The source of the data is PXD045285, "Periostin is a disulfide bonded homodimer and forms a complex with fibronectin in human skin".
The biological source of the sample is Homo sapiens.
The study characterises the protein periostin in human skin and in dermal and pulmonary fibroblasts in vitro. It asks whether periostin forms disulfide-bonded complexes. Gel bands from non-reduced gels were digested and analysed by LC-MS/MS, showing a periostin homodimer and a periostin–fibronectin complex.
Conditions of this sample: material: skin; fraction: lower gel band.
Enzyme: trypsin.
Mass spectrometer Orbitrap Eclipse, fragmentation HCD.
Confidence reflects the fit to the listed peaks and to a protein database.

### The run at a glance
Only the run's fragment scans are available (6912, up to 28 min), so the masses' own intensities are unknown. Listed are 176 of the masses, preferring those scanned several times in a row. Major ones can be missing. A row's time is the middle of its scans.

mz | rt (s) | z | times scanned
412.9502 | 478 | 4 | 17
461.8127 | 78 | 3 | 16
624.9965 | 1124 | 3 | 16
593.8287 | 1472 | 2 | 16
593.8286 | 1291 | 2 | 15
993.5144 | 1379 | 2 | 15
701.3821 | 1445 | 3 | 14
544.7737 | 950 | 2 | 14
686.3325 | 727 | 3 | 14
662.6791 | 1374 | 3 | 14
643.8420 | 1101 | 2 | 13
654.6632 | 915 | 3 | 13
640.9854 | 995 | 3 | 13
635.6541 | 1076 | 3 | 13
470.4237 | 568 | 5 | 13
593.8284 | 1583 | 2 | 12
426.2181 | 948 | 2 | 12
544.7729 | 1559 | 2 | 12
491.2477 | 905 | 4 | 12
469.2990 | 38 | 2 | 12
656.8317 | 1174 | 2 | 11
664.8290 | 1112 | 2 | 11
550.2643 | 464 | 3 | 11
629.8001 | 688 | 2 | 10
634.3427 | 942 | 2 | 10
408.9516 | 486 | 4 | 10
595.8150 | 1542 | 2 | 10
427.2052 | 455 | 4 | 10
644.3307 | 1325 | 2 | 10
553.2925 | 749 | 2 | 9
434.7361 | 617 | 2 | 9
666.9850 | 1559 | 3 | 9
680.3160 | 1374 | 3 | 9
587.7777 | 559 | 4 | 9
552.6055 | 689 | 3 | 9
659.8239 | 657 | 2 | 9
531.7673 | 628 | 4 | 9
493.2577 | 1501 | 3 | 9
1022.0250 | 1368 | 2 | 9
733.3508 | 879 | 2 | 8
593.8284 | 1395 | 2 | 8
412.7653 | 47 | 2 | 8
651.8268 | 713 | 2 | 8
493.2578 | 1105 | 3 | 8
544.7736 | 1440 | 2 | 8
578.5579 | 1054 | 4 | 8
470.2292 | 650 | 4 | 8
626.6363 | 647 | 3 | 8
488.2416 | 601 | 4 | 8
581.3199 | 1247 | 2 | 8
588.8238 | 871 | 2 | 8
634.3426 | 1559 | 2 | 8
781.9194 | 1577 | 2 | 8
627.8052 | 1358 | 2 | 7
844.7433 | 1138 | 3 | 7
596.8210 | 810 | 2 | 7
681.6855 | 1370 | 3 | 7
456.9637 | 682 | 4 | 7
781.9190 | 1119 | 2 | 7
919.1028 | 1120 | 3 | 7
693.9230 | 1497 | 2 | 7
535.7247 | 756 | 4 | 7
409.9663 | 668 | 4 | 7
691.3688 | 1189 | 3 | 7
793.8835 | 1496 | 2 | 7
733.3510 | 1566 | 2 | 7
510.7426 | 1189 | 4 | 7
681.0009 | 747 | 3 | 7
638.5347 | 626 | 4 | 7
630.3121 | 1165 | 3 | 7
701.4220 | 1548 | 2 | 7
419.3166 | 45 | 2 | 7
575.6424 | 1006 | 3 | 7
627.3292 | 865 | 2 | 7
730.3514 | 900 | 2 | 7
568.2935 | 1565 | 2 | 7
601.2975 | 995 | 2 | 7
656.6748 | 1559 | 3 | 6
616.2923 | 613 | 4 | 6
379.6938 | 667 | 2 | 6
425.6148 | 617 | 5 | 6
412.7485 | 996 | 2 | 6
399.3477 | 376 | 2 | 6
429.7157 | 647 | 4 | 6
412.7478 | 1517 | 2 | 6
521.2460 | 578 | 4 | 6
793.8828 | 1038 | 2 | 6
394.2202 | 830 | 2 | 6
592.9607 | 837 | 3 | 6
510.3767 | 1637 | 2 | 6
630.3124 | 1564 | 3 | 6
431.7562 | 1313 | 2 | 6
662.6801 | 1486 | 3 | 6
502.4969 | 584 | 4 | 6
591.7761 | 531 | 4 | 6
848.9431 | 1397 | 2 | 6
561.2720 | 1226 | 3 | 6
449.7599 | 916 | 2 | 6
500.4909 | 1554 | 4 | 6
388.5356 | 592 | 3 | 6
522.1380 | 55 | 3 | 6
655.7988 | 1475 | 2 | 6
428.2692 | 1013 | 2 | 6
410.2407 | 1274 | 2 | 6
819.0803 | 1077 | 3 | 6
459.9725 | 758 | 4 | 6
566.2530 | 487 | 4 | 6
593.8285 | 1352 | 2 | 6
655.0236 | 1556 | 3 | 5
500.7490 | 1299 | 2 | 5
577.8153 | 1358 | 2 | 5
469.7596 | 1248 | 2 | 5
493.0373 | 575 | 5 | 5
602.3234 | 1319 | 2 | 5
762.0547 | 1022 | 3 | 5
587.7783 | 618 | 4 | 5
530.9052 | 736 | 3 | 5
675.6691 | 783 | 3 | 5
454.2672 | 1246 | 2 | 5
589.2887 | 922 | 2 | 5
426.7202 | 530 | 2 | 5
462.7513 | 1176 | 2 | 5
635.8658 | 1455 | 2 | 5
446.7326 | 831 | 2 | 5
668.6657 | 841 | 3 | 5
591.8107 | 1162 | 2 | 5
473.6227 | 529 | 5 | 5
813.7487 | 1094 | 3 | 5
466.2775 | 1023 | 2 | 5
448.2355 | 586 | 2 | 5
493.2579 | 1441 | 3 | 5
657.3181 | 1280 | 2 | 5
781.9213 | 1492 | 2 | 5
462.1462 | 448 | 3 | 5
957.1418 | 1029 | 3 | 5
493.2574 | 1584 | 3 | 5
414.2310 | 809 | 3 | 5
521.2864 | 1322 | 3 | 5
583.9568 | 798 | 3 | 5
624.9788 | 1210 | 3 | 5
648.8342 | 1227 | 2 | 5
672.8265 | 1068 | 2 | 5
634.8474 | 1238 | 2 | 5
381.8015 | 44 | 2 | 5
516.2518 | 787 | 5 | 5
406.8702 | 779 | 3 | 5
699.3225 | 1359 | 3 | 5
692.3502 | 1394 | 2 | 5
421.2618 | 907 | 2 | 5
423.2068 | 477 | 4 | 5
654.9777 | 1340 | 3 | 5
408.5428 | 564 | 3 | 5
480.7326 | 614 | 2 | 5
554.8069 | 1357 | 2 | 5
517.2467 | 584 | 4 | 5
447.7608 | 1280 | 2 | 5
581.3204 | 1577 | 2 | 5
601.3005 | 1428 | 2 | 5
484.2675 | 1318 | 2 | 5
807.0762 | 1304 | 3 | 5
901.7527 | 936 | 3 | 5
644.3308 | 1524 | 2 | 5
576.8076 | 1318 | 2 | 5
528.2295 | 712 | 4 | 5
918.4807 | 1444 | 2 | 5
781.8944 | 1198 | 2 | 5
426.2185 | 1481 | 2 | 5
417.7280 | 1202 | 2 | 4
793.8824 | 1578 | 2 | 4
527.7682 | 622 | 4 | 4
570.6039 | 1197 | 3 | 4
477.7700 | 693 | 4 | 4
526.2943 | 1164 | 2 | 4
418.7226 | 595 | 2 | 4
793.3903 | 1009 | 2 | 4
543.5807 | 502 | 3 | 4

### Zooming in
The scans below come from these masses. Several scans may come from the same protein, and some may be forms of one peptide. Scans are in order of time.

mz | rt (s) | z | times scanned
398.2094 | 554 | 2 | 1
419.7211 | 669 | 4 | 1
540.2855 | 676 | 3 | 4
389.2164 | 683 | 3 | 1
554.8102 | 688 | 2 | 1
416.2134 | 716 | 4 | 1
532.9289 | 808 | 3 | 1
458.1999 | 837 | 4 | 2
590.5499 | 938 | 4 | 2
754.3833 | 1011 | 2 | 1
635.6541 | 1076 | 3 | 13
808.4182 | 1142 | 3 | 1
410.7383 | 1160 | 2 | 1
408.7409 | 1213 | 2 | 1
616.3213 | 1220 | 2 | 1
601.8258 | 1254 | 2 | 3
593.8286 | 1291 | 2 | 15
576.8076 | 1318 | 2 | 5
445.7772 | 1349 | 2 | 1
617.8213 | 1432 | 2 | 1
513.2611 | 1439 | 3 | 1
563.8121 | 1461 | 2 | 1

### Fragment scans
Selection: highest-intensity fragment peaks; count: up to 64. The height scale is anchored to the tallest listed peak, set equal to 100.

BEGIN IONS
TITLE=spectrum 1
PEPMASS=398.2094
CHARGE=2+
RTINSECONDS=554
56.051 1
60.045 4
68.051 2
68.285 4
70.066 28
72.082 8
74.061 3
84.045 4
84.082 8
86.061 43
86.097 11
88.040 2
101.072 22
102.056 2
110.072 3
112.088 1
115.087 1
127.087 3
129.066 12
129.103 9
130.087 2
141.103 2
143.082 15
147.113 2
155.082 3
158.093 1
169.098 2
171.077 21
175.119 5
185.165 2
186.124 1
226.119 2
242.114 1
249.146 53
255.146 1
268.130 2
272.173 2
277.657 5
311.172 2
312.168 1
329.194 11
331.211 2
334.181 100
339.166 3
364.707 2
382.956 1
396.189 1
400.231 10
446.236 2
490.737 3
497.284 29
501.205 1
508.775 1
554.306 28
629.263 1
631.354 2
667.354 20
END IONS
Interpreted peaks: y1 +R (175.119), y2 +P (272.173), y3 +G (329.194), y4 +A (400.231), y5 +P (497.284), y5^2 (249.146), y6 +G (554.306), y6^2 (277.657), y7 +P(+15.99) (667.354), y7^2 (334.181), b2 +GA (129.066), b3 +P(+15.99) (242.114), b5 +GP (396.189), y1-17 (158.093), y2-17 (255.146), y3-17 (312.168), a2 (101.072), int. GP-28 (127.087), int. PA-28 (141.103), int. P(+15.99)G-28 (143.082), int. GP (155.082), int. PA (169.098), int. P(+15.99)G (171.077), int. GPA (226.119), int. P(+15.99)GP (268.130), int. AP(+15.99)GP (339.166), Imm-P (70.066), Imm-R-17 (112.088)
Candidate: GAP(+15.99)GPAGPR
Estimated probability: 0.90
From: Collagen alpha-1(III) chain (COL3A1, P02461)

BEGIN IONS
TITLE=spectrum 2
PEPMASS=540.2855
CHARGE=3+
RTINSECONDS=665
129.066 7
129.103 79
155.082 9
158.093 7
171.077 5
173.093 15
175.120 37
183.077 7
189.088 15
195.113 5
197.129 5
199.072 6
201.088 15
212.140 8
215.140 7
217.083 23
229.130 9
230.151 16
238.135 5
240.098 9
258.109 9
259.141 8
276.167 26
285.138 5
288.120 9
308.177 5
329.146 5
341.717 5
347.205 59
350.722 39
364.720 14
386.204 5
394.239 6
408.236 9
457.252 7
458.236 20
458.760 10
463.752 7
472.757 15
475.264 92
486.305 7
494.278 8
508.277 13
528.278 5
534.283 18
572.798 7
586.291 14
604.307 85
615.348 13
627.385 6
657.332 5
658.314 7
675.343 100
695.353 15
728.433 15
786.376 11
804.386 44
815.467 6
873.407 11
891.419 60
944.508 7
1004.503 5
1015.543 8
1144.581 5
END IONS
Interpreted peaks: y1 +R (175.120), y2 +T (276.167), y3 +A (347.205), y4 +Q (475.264), y4^2 (238.135), y5 +E (604.307), y6 +A (675.343), y7 +E (804.386), y8 +S (891.419), y9 +L (1004.503), y12^2 +KQE (695.353), b2 +TK (230.151), b4 +KQ (486.305), b5 +E (615.348), b5^2 (308.177), b6 +L (728.433), b6^2 (364.720), b7 +S (815.467), b7^2 (408.236), b8 +E (944.508), b8^2 (472.757), b9 +A (1015.543), b9^2 (508.277), b10 +E (1144.581), b10^2 (572.798), y1-17 (158.093), y2-17 (259.141), y4-18 (457.252), y4-17 (458.236), y4-18^2 (229.130), y5-18 (586.291), y6-18 (657.332), y6-17 (658.314), y7-18 (786.376), y8-18 (873.407), b2-18 (212.140), b8-18^2 (463.752), p-18^3 (534.283), int. AT-18 (155.082), int. AT (173.093), int. EA-18 (183.077), int. SE-28 (189.088), int. SE-18 (199.072), int. EA (201.088), int. SE (217.083), int. QE-18 (240.098), int. QE (258.109), int. SEA (288.120), int. AEQ (329.146), int. KQE (386.204)
Candidate: TKKQELSEAEQATR
Estimated probability: 0.98
From: Complement C3 (C3, P01024)

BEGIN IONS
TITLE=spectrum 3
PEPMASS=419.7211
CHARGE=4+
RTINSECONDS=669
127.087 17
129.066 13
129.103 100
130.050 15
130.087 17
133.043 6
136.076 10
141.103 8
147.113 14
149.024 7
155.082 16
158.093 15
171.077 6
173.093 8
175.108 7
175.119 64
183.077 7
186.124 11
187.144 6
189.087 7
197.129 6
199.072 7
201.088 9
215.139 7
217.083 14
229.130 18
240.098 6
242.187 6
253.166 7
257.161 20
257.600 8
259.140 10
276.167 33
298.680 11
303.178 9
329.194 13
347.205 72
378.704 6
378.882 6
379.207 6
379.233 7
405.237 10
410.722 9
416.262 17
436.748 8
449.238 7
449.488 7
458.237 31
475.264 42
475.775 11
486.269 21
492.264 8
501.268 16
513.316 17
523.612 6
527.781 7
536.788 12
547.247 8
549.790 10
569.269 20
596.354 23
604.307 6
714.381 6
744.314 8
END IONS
Interpreted peaks: y1 +R (175.119), y2 +T (276.167), y3 +A (347.205), y4 +Q (475.264), y5 +E (604.307), b7^2 (436.748), b8^2 +E (501.268), b9^2 +A (536.788), y1-17 (158.093), y2-17 (259.140), y3-18 (329.194), y4-17 (458.237), y4-18^2 (229.130), b8-18^2 (492.264), b9-18^2 (527.781)
Candidate: (+57.02)-TKKQELSEAEQATR
Estimated probability: 0.30
Next best: TK(+57.02)KQELSEAEQATR (confidence 0.20); TKK(+57.02)QELSEAEQATR (confidence 0.20)
The fragments leave the site open.
From: Complement C3 (C3, P01024), if the peptide is right

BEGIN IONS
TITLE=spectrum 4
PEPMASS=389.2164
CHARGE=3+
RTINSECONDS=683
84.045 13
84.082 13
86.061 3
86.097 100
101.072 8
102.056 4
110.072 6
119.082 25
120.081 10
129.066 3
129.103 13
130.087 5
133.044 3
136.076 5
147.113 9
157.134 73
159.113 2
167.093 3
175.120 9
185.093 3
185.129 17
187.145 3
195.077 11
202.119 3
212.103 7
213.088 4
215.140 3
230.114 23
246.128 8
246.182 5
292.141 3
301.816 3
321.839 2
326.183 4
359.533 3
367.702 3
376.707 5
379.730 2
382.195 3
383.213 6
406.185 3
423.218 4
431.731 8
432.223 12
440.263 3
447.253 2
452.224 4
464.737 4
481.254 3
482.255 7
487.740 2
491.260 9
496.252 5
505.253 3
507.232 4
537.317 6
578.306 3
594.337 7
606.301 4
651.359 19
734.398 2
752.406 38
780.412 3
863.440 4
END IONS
Interpreted peaks: y1 +K (147.113), y2 +V (246.182), y3 +H(+57.02) (440.263), y4 +P (537.317), y5 +G (594.337), y6 +G (651.359), y6^2 (326.183), y7 +T (752.406), y7^2 (376.707), y9^2 +TQ (491.260), b2 +AL (185.129), y1-18 (129.103), y1-17 (130.087), y7-18 (734.398), y7-18^2 (367.702), y8-17 (863.440), y8-18^2 (431.731), y8-17^2 (432.223), y9-18^2 (482.255), b9-17^2 (452.224), a2 (157.134), p-18^3 (383.213), int. LT-28 (187.145), int. TQ-28 (202.119), int. GGP (212.103), int. LT (215.140), int. TQ (230.114), int. PH(+57.02) (292.141), int. GGPH(+57.02) (406.185), Imm-Q-17 (84.045), Imm-K-17 (84.082), Imm-L/I (86.097), Imm-Q (101.072), Imm-H (110.072)
Candidate: ALTQTGGPH(+57.02)VK
Estimated probability: 0.90
From: Filamin-A (FLNA, P21333)

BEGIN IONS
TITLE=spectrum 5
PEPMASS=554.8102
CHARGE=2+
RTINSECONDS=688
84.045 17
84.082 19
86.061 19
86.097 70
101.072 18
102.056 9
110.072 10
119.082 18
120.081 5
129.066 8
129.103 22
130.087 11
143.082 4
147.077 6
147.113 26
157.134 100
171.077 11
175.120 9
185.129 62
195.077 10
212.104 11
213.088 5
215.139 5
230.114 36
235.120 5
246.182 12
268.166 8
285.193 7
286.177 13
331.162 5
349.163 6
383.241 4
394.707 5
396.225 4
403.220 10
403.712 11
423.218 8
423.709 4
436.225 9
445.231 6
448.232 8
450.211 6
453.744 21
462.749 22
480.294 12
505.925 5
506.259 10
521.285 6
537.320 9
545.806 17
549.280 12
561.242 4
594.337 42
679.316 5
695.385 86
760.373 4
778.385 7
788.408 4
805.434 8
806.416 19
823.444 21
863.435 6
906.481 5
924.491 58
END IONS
Compared with scan 4, this peptide measures about 57.02 Da lighter. The peaks in common include scan 4's b2, y1 and y2. Moved by the same mass: scan 4's y3 to 383.241, y4 to 480.294, y5 to 537.320, y6 to 594.337, y7 to 695.385.
Interpreted peaks: y1 +K (147.113), y2 +V (246.182), y3 +H (383.241), y4 +P (480.294), y5 +G (537.320), y6 +G (594.337), y7 +T (695.385), y8 +Q (823.444), y9 +T (924.491), y9^2 (462.749), b2 +AL (185.129), b3 +T (286.177), b9 (863.435), y1-18 (129.103), y1-17 (130.087), y8-18 (805.434), y8-17 (806.416), y8-18^2 (403.220), y8-17^2 (403.712), y9-18 (906.481), y9-18^2 (453.744), b3-18 (268.166), b4-18 (396.225), b9-18^2 (423.218), b9-17^2 (423.709), a2 (157.134), p-18^2 (545.806), int. GGP (212.104), int. LT (215.139), int. TQ (230.114), int. PH (235.120), int. TQT (331.162), int. GGPH (349.163), Imm-Q-17 (84.045), Imm-K-17 (84.082), Imm-L/I (86.097), Imm-Q (101.072), Imm-H (110.072)
Candidate: ALTQTGGPHVK
Estimated probability: 0.99
From: Filamin-A (FLNA, P21333)

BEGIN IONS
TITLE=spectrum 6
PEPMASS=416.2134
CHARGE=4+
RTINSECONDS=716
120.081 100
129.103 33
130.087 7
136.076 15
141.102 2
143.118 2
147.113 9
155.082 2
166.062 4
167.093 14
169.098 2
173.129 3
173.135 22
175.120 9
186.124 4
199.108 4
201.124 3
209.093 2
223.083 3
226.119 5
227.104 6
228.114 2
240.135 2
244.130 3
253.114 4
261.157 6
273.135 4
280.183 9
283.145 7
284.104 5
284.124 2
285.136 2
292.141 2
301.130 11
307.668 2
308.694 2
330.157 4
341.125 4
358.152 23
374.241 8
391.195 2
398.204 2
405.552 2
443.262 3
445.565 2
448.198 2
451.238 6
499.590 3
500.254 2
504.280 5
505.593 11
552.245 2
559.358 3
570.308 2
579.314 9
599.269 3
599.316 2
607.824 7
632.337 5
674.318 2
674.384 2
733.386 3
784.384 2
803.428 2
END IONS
Interpreted peaks: y1 +K (147.113), y2 +N (261.157), y3 +L (374.241), y5 +GK (559.358), y5^2 (280.183), y6 +D (674.384), y7 +E (803.428), y10^2 +PEK(+57.02) (607.824), y10^3 (405.552), y11^3 +H (451.238), y12^3 +Y (505.593), b3 +FYH (448.198), b7^3 (330.157), b8^2 +D (552.245), y1-18 (129.103), y1-17 (130.087), y2-17 (244.130), y10-17^2 (599.316), a2 (283.145), int. GK (186.124), int. PE-28 (199.108), int. PE-18 (209.093), int. PE (227.104), int. YH-28 (273.135), int. YH (301.130), Imm-F (120.081), Imm-Y (136.076)
Candidate: FYHPEK(+57.02)EDGKLNK
Estimated probability: 0.50
Next best: FYH(+57.02)PEKEDGKLNK (confidence 0.10); FYHPE(+57.02)KEDGKLNK (confidence 0.05); (+57.02)-FYHPEKEDGKLNK (confidence 0.05)
The fragments leave the site open.
From: Complement C3 (C3, P01024), if the peptide is right

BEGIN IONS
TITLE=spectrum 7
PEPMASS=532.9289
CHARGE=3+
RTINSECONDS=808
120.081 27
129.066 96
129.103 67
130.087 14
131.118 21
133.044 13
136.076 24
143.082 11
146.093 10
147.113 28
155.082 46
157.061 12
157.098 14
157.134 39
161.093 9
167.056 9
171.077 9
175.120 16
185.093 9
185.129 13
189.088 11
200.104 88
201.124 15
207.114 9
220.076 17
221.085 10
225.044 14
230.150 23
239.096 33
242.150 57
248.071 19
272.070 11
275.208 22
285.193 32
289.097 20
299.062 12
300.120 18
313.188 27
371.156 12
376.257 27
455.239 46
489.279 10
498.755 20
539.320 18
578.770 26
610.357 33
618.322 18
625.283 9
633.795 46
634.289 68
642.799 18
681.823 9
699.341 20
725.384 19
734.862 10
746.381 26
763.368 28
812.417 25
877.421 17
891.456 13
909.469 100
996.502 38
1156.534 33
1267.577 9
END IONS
Interpreted peaks: y1 +K (147.113), y2 +K (275.208), y3 +T (376.257), y4 +Y (539.320), y5 +A (610.357), y6 +D (725.384), y7 +S (812.417), y8 +P (909.469), y8^2 (455.239), y9 +S (996.502), y9^2 (498.755), y10 +C(+57.02) (1156.534), y10^2 (578.770), y11^2 +Q (642.799), y12^2 +L (699.341), y13^2 +A (734.862), y14^2 +G (763.368), b2 +AG (129.066), b3 +A (200.104), b4 +L (313.188), y1-18 (129.103), y1-17 (130.087), y8-18 (891.456), y11-17 (1267.577), y11-18^2 (633.795), y11-17^2 (634.289), a4 (285.193), int. SP-28 (157.098), int. AL-28 (157.134), int. SP (185.093), int. AL (185.129), int. C(+57.02)S-28 (220.076), int. TK (230.150), int. LQ (242.150), int. C(+57.02)S (248.071), int. QC(+57.02) (289.097), int. PSD (300.120), int. PSDA (371.156), Imm-C(cam) (133.044), Imm-Y (136.076)
Candidate: AGALQC(+57.02)SPSDAYTKK
Estimated probability: 0.99
From: Talin-1 (TLN1, Q9Y490)

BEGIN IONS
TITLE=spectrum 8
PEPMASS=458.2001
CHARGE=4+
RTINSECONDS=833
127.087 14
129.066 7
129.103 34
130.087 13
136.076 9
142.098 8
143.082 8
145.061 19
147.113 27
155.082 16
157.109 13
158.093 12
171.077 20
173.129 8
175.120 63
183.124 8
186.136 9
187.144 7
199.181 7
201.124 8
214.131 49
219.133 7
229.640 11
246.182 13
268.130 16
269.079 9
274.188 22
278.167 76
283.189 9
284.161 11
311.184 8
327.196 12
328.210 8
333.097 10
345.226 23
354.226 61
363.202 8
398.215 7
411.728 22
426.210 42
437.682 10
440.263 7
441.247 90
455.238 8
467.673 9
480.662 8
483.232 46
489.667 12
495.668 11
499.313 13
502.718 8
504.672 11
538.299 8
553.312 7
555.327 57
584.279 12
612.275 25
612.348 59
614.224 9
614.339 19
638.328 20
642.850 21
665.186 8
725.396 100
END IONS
Interpreted peaks: no assignments
Candidate: none found

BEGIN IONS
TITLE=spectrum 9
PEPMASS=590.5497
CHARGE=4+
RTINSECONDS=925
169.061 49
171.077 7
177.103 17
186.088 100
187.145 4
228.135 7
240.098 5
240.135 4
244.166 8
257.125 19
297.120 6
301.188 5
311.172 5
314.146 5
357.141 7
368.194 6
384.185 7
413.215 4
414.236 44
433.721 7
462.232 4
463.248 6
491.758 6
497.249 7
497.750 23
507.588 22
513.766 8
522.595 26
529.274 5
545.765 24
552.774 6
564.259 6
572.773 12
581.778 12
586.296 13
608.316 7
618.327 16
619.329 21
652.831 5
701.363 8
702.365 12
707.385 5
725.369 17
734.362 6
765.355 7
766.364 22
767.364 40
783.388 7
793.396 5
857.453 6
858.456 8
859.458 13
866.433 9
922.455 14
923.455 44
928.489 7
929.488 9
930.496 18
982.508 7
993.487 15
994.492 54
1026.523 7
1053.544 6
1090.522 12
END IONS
Interpreted peaks: y9 (1090.522), y9^2 (545.765), y11^2 +TL (652.831), y12^2 +Y (734.362), y18^3 (725.369), b2 +GQ (186.088), b7 (793.396), y9-64 (1026.523), y9-64^2 (513.766), y12-64^2 (702.365), b2-17 (169.061), p-17^4 (586.296), int. PREPQ (608.316), int. PREPQV (707.385)
Candidate: GQPREPQVYTLPPSREEM(+15.99)TK
Estimated probability: 0.35
From: Immunoglobulin heavy constant gamma 2 (IGHG2, P01859) (or a close relative), if the peptide is right

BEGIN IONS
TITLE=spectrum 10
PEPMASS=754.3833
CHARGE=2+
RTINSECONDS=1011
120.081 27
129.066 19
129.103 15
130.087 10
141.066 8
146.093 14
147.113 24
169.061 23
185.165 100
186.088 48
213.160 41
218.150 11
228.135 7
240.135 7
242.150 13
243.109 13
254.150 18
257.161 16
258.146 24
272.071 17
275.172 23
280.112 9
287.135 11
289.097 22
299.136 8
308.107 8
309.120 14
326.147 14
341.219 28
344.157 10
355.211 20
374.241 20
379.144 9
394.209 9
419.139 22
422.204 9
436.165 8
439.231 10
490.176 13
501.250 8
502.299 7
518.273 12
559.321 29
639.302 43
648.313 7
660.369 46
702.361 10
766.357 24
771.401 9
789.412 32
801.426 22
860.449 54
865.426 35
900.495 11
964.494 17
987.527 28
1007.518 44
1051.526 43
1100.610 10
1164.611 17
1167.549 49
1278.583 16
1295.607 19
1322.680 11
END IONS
Interpreted peaks: no assignments
Candidate: no peptide assigned

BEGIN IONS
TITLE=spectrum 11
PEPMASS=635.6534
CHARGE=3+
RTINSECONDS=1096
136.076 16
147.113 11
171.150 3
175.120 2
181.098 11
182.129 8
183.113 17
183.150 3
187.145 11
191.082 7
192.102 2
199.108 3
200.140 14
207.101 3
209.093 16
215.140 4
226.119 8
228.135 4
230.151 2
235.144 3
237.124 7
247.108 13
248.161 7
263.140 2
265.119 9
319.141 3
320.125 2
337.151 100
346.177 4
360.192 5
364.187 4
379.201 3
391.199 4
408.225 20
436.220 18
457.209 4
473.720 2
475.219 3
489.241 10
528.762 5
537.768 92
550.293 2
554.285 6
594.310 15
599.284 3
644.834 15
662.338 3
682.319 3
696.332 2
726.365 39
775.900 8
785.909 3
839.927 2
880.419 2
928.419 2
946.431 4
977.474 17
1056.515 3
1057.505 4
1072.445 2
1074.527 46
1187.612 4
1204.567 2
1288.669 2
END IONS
Interpreted peaks: y1 +K (147.113), y2 +T (248.161), y3 +M (379.201), y7 (880.419), y8 +P (977.474), y8^2 (489.241), y9 +P (1074.527), y9^2 (537.768), y10 +L (1187.612), y10^2 (594.310), y11 +T (1288.669), y11^2 (644.834), y12^2 +Y (726.365), y13^2 +V (775.900), y14^2 +Q (839.927), y2-18 (230.151), y3-18^2 (181.098), y9-18 (1056.515), y9-17 (1057.505), y9-18^2 (528.762), b2-18 (209.093), b3-18 (337.151), b4-18 (436.220), b5-18 (599.284), a2 (199.108), int. TL-28 (187.145), int. QV-28 (200.140), int. TL (215.140), int. PQ (226.119), int. QV (228.135), int. VY-28 (235.144), int. YT-28 (237.124), int. YT-18 (247.108), int. VY (263.140), int. YT (265.119), int. VYT-18 (346.177), int. VYT (364.187), int. QVY (391.199), int. PPSREE (696.332), Imm-Y (136.076)
Candidate: EPQVYTLPPSREEMTK
Estimated probability: 0.99
From: Immunoglobulin heavy constant gamma 2 (IGHG2, P01859) (or a close relative)

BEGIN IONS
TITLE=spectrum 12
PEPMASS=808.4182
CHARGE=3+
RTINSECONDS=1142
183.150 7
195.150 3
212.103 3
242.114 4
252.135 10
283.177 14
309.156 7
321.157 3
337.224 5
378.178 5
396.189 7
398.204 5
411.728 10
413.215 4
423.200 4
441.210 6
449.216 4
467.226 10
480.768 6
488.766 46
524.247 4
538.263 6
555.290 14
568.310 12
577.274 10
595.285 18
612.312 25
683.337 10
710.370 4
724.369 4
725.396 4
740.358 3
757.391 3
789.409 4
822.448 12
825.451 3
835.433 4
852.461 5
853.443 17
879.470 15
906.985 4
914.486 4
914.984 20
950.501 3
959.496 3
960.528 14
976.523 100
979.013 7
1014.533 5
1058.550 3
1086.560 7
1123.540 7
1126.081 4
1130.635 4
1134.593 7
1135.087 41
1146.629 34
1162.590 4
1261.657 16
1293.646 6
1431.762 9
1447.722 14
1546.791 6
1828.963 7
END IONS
Interpreted peaks: no assignments
Candidate: no confident match

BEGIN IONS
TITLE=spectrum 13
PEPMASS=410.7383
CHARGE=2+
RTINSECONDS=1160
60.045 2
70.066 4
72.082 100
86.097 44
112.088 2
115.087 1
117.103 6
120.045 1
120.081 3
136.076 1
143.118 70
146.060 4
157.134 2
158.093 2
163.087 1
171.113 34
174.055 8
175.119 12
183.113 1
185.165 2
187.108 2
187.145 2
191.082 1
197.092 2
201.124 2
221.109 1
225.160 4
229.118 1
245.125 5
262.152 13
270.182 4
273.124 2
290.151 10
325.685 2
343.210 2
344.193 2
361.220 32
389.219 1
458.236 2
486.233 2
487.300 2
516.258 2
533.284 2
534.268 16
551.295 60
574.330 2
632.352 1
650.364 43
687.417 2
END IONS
Interpreted peaks: y1 +R (175.119), y2 +S (262.152), y3 +V (361.220), y4 +W(+3.99) (551.295), y5 +V (650.364), y5^2 (325.685), b2 +GL (171.113), b3 +V (270.182), y1-17 (158.093), y2-17 (245.125), y3-18 (343.210), y3-17 (344.193), y4-18 (533.284), y4-17 (534.268), y5-18 (632.352), a2 (143.118), int. VS (187.108), int. VW(+3.99) (290.151), int. VW(+3.99)V (389.219), Imm-S (60.045), Imm-V (72.082), Imm-L/I (86.097), Imm-R-17 (112.088)
Candidate: GLVW(+3.99)VSR
Estimated probability: 0.90
From: Immunoglobulin heavy variable 3-74 (IGHV3-74, A0A0B4J1X5)

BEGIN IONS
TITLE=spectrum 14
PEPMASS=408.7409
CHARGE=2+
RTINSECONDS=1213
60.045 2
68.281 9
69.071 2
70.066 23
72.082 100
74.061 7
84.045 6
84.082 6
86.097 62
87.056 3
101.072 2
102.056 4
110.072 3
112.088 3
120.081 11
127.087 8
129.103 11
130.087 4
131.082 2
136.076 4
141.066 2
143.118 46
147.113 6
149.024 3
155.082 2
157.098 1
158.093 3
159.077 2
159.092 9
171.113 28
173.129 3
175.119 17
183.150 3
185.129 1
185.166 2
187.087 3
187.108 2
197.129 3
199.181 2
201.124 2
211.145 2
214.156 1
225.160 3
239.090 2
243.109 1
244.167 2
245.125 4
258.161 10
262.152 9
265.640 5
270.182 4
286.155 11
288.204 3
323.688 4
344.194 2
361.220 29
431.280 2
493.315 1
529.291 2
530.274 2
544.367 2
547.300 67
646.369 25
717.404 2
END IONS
Against scan 13, this peptide measures about 3.99 Da lighter. Shared peaks include scan 13's b2, b3, y1, y2 and y3. Moved by the same mass, divided by the ion's charge: that scan's y4 to 547.300, y5 to 646.369, y5^2 to 323.688.
Interpreted peaks: y1 +R (175.119), y2 +S (262.152), y3 +V (361.220), y4 +W (547.300), y5 +V (646.369), y5^2 (323.688), b2 +GL (171.113), b3 +V (270.182), y1-17 (158.093), y2-17 (245.125), y3-17 (344.194), y4-18 (529.291), y4-17 (530.274), y4-17^2 (265.640), a2 (143.118), int. VS (187.108), int. VW-28 (258.161), int. VW (286.155), Imm-S (60.045), Imm-V (72.082), Imm-L/I (86.097), Imm-R-17 (112.088), Imm-W (159.092)
Candidate: GLVWVSR
Estimated probability: 0.90
From: Immunoglobulin heavy variable 3-74 (IGHV3-74, A0A0B4J1X5)

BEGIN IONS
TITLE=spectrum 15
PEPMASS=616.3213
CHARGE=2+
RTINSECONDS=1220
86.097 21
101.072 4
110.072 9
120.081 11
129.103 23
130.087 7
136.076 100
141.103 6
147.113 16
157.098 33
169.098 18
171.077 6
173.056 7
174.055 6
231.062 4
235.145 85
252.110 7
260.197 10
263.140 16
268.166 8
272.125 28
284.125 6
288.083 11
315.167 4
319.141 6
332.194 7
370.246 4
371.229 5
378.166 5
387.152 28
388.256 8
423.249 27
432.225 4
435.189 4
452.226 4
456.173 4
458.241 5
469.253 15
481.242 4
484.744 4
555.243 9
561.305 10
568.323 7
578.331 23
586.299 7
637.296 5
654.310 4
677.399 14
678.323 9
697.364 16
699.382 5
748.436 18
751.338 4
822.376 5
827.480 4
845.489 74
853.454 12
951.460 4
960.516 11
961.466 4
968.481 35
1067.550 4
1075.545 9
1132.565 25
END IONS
Interpreted peaks: y1 +K (147.113), y2 +L (260.197), y3 +Q (388.256), y4 +W(+3.99) (578.331), y5 +V (677.399), y6 +A (748.436), y7 +P (845.489), y7^2 (423.249), y8 +D (960.516), y9 +D (1075.545), y10 +G (1132.565), b2 +VG (157.098), b3 +D (272.125), b4 +D (387.152), b6 +PA (555.243), b7 +V (654.310), y1-17 (130.087), y3-18 (370.246), y3-17 (371.229), y4-17 (561.305), a2 (129.103), int. PA-28 (141.103), int. PA (169.098), int. GD (173.056), int. DD (231.062), int. PAV (268.166), int. DPA (284.125), int. GDD (288.083), int. W(+3.99)Q (319.141), int. W(+3.99)QL (432.225), int. PAVW(+3.99) (458.241), int. PAVW(+3.99)Q (586.299), int. PAVW(+3.99)QL (699.382), Imm-L/I (86.097), Imm-Q (101.072)
Candidate: VGDDPAVW(+3.99)QLK
Estimated probability: 0.90
From: Talin-1 (TLN1, Q9Y490)

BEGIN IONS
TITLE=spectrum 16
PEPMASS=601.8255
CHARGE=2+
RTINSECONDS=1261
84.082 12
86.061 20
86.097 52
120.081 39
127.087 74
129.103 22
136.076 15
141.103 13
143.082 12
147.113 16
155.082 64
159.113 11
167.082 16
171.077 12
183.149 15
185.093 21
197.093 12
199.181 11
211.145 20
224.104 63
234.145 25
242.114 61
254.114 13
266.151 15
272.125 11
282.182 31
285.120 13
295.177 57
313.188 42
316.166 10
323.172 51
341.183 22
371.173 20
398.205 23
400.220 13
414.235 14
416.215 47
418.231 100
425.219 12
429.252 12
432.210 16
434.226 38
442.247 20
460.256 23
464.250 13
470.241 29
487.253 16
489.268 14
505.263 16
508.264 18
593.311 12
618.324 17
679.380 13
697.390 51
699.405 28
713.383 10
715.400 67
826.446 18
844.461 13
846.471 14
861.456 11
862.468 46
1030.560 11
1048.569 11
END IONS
Interpreted peaks: y1 +K (147.113), y2 +S (234.145), y4 +P(+15.99)S (434.226), y5 +A (505.263), y7 +PL (715.400), y8 +F (862.468), y10 +SV (1048.569), b2 +GP (155.082), b3 +S (242.114), b4 +V (341.183), y1-18 (129.103), y4-18 (416.215), y5-18 (487.253), y7-18 (697.390), y8-18 (844.461), y10-18 (1030.560), b3-18 (224.104), b4-18 (323.172), b5-18 (470.241), a2 (127.087), a4 (313.188), p-17^2 (593.311), int. PS-18 (167.082), int. PL-28 (183.149), int. PS (185.093), int. PL (211.145), int. AP(+15.99)S-18 (254.114), int. AP(+15.99)S (272.125), int. PLA (282.182), int. FPLA (429.252), Imm-K-17 (84.082), Imm-L/I (86.097), Imm-F (120.081)
Candidate: GPSVFPLAP(+15.99)SSK
Estimated probability: 0.35
Next best: GPSVFP(+15.99)LAPSSK (confidence 0.35)
The fragments leave the site open.
From: Immunoglobulin gamma-1 heavy chain (P0DOX5) (or a close relative), if the peptide is right

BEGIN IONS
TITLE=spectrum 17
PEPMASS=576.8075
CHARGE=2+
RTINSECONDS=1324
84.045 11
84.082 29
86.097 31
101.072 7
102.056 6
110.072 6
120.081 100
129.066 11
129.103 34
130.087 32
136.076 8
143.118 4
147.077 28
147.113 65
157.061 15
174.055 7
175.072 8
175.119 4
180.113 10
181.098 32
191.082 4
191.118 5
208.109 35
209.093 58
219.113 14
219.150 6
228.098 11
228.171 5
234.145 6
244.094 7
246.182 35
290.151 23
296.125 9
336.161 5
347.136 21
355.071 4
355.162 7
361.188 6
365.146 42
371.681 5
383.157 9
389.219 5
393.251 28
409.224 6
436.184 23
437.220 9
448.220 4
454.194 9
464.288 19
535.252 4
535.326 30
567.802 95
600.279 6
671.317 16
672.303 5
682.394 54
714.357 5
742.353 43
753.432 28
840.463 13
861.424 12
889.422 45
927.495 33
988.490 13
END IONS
Interpreted peaks: y1 +K (147.113), y2 +V (246.182), y3 +F (393.251), y4 +A (464.288), y5 +A (535.326), y6 +F (682.394), y7 +A (753.432), y8 +S (840.463), y9 +S (927.495), y1-18 (129.103), y1-17 (130.087), y2-18 (228.171), b2-18 (208.109), b2-17 (209.093), b3-17 (296.125), b4-17 (383.157), b5-17 (454.194), b6-18 (600.279), b7-18 (671.317), b7-17 (672.303), b8-18 (742.353), b9-18 (889.422), b10-18 (988.490), a1 (101.072), p-18^2 (567.802), int. SS-28 (147.077), int. SS-18 (157.061), int. SS (175.072), int. AF-28 (191.118), int. AF (219.113), int. AFA (290.151), int. AFAA (361.188), int. AAFV (389.219), int. FAAF (437.220), Imm-Q-17 (84.045), Imm-K-17 (84.082), Imm-F (120.081)
Candidate: QPSSAFAAFVK
Estimated probability: 0.99
From: Complement C3 (C3, P01024)

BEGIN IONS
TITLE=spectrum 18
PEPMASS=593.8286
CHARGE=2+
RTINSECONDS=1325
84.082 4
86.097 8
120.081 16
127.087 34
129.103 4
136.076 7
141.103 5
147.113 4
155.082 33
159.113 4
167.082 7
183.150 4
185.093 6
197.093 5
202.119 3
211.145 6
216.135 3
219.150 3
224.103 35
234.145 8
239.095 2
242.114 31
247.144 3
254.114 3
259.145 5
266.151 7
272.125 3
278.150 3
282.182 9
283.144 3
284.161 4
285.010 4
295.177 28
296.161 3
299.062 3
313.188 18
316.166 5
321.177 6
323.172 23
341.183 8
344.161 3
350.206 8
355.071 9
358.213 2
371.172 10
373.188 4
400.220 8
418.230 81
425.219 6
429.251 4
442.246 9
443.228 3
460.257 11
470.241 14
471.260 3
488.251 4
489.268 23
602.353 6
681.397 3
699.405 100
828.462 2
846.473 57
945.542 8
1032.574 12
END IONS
Interpreted peaks: y1 +K (147.113), y2 +S (234.145), y3 +S (321.177), y4 +P (418.230), y5 +A (489.268), y6 +L (602.353), y7 +P (699.405), y7^2 (350.206), y8 +F (846.473), y9 +V (945.542), y10 +S (1032.574), b2 +GP (155.082), b3 +S (242.114), b4 +V (341.183), b5 +F (488.251), y1-18 (129.103), y2-18 (216.135), y4-18 (400.220), y5-18 (471.260), y7-18 (681.397), y8-18 (828.462), b3-18 (224.103), b4-18 (323.172), b5-18 (470.241), a2 (127.087), a4 (313.188), a5 (460.257), int. PS-18 (167.082), int. PL-28 (183.150), int. PS (185.093), int. PL (211.145), int. VF-28 (219.150), int. VF (247.144), int. PSS-18 (254.114), int. PSV-18 (266.151), int. PSS (272.125), int. PLA (282.182), int. PSV (284.161), int. FPL (358.213), int. FPLA (429.251), Imm-K-17 (84.082), Imm-L/I (86.097), Imm-F (120.081)
Candidate: GPSVFPLAPSSK
Estimated probability: 0.99
From: Immunoglobulin gamma-1 heavy chain (P0DOX5) (or a close relative)

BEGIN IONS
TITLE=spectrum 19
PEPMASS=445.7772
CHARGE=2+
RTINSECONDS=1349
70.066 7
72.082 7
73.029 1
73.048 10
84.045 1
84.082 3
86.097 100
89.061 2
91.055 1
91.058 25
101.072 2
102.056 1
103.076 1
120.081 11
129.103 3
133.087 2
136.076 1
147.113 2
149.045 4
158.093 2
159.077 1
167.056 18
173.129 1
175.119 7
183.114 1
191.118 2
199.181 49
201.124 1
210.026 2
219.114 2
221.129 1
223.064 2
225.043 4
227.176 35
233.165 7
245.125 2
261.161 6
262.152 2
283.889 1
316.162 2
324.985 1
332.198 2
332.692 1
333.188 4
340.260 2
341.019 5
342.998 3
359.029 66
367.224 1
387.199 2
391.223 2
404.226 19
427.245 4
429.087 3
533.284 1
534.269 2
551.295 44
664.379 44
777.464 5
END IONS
Interpreted peaks: y1 +R (175.119), y4 +SW(+3.99)V (551.295), y5 +L (664.379), y5^2 (332.692), y6 +L (777.464), b2 +IL (227.176), b3 +L (340.260), y1-17 (158.093), y4-18 (533.284), y4-17 (534.269), a2 (199.181), int. LS-28 (173.129), int. LS-18 (183.114), int. LS (201.124), Imm-V (72.082), Imm-L/I (86.097)
Candidate: ILLSW(+3.99)VR
Estimated probability: 0.80
From: Utrophin (UTRN, P46939) (or a close relative), if the peptide is right

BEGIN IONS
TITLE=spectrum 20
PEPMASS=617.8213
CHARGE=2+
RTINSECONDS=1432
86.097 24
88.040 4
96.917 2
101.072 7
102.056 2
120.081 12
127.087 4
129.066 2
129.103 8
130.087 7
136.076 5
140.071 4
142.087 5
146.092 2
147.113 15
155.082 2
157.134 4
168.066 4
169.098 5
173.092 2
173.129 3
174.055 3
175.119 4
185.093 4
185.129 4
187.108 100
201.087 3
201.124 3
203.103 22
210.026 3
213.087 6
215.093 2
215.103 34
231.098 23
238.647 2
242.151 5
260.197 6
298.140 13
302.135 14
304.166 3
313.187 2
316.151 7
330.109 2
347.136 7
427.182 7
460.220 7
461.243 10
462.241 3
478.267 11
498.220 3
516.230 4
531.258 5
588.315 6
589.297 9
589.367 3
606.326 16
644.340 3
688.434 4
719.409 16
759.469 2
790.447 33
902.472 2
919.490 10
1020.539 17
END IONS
Interpreted peaks: y1 +K (147.113), y2 +I (260.197), y3 +W(+31.99) (478.267), y4 +Q (606.326), y5 +I (719.409), y6 +A (790.447), y7 +E (919.490), y8 +T (1020.539), b2 +DV (215.103), b3 +T (316.151), b5 +EA (516.230), y1-18 (129.103), y1-17 (130.087), y3-17 (461.243), y4-18 (588.315), y4-17 (589.297), b3-18 (298.140), b4-18 (427.182), b5-18 (498.220), a1 (88.040), a2 (187.108), int. AI-28 (157.134), int. EA-28 (173.092), int. VT-28 (173.129), int. AI (185.129), int. EA (201.087), int. VT (201.124), int. TE-28 (203.103), int. TE-18 (213.087), int. TE (231.098), int. IQ (242.151), int. TEA (302.135), int. AIQ (313.187), int. QW(+31.99) (347.136), int. IQW(+31.99) (460.220), int. AIQW(+31.99) (531.258), Imm-L/I (86.097), Imm-Q (101.072), Imm-E (102.056)
Candidate: DVTEAIQW(+31.99)IK
Estimated probability: 0.90
From: Spectrin alpha chain, erythrocytic 1 (SPTA1, P02549)

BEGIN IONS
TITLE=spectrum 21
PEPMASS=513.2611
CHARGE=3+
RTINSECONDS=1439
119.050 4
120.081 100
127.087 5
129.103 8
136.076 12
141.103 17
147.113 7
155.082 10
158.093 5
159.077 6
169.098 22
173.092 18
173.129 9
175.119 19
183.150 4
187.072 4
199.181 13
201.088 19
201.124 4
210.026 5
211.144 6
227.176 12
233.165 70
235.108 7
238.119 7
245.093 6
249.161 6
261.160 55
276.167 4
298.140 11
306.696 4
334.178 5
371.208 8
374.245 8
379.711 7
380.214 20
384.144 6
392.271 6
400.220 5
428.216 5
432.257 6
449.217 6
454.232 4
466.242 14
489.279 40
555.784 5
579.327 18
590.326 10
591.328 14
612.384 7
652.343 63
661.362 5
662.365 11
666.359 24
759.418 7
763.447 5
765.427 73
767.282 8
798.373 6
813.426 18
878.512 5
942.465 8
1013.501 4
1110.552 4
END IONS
Interpreted peaks: y1 +R (175.119), y2 +T (276.167), y3 +W(+3.99) (466.242), y4 +I (579.327), y5 +S (666.359), y6 +F (813.426), y7 +E (942.465), y8 +A (1013.501), y9 +P (1110.552), y9^2 (555.784), b2 +AE (201.088), b5 +AGV (428.216), y1-17 (158.093), y3-17 (449.217), a2 (173.092), a5 (400.220), int. PAE (298.140), Imm-F (120.081)
Candidate: AEAGVPAEFSIW(+3.99)TR
Estimated probability: 0.90
From: Filamin-A (FLNA, P21333)

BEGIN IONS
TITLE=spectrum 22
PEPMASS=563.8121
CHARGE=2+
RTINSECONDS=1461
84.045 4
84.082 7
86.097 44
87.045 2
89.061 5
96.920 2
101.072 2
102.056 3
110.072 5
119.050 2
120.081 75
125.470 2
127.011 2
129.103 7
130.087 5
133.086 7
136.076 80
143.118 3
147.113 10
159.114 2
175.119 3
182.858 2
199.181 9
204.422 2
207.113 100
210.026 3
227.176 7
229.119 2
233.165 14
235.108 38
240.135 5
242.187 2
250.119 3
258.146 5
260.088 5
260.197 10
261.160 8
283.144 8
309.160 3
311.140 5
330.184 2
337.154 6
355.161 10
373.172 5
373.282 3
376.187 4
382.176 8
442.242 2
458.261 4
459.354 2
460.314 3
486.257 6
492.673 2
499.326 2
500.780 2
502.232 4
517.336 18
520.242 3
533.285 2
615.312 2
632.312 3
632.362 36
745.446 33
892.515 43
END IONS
Interpreted peaks: y1 +K (147.113), y2 +L (260.197), y3 +L (373.282), y4 +S (460.314), y5 +G (517.336), y6 +D (632.362), y7 +L (745.446), y8 +F (892.515), b2 +AY (235.108), b3 +F (382.176), y1-18 (129.103), y1-17 (130.087), y2-18 (242.187), y5-18 (499.326), a2 (207.113), int. LL-28 (199.181), int. LL (227.176), int. LD (229.119), int. FL-28 (233.165), int. GSL-18 (240.135), int. GSL (258.146), int. DGS (260.088), int. FL (261.160), int. YF-28 (283.144), int. YF (311.140), int. LDGS (373.172), int. FLD (376.187), Imm-K-17 (84.082), Imm-L/I (86.097), Imm-F (120.081), Imm-Y (136.076)
Candidate: AYFLDGSLLK
Estimated probability: 0.99
From: Spectrin alpha chain, erythrocytic 1 (SPTA1, P02549)

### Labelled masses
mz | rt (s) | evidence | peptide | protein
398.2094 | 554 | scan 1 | GAP(+15.99)GPAGPR | COL3A1
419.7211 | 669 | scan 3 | (+57.02)-TKKQELSEAEQATR (only a guess) | C3, if the peptide is right
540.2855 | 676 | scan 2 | TKKQELSEAEQATR | C3
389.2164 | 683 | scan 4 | ALTQTGGPH(+57.02)VK | FLNA
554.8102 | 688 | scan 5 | ALTQTGGPHVK | FLNA
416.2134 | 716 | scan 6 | FYHPEK(+57.02)EDGKLNK (only a guess) | C3, if the peptide is right
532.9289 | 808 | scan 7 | AGALQC(+57.02)SPSDAYTKK | TLN1
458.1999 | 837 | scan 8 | not assigned | -
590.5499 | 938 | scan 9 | GQPREPQVYTLPPSREEM(+15.99)TK (only a guess) | IGHG2 (or a close relative), if the peptide is right
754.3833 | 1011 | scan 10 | not assigned | -
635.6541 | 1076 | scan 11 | EPQVYTLPPSREEMTK | IGHG2 (or a close relative)
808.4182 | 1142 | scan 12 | not assigned | -
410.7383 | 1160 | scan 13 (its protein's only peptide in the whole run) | GLVW(+3.99)VSR | IGHV3-74 (rests on one peptide)
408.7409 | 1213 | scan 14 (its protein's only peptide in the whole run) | GLVWVSR | IGHV3-74 (rests on one peptide)
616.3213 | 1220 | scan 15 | VGDDPAVW(+3.99)QLK | TLN1
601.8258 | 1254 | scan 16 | GPSVFPLAP(+15.99)SSK (only a guess) | Immunoglobulin gamma-1 heavy chain (P0DOX5) (or a close relative), if the peptide is right
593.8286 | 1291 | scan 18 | GPSVFPLAPSSK | Immunoglobulin gamma-1 heavy chain (P0DOX5) (or a close relative)
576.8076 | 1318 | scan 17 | QPSSAFAAFVK | C3
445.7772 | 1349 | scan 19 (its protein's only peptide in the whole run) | ILLSW(+3.99)VR (uncertain) | UTRN (or a close relative), if the peptide is right (rests on one peptide)
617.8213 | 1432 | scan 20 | DVTEAIQW(+31.99)IK | SPTA1
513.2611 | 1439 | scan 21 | AEAGVPAEFSIW(+3.99)TR | FLNA
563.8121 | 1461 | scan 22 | AYFLDGSLLK | SPTA1

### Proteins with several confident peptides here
- Scans 2 and 17: 2 peptides of Complement C3 (C3, P01024). These scans cover residues 426-439 and 1061-1071 of its 1663 residues. Scans 3 and 6 may belong here too.
- Scans 4, 5 and 21: 2 peptides of Filamin-A (FLNA, P21333). These scans cover residues 1284-1294 and 2251-2264 of its 2647 residues.
- Scans 7 and 15: 2 peptides of Talin-1 (TLN1, Q9Y490). These scans cover residues 1934-1948 and 2105-2115 of its 2541 residues.
- Scans 20 and 22: 2 peptides of Spectrin alpha chain, erythrocytic 1 (SPTA1, P02549). These scans cover residues 272-281 and 2178-2187 of its 2419 residues.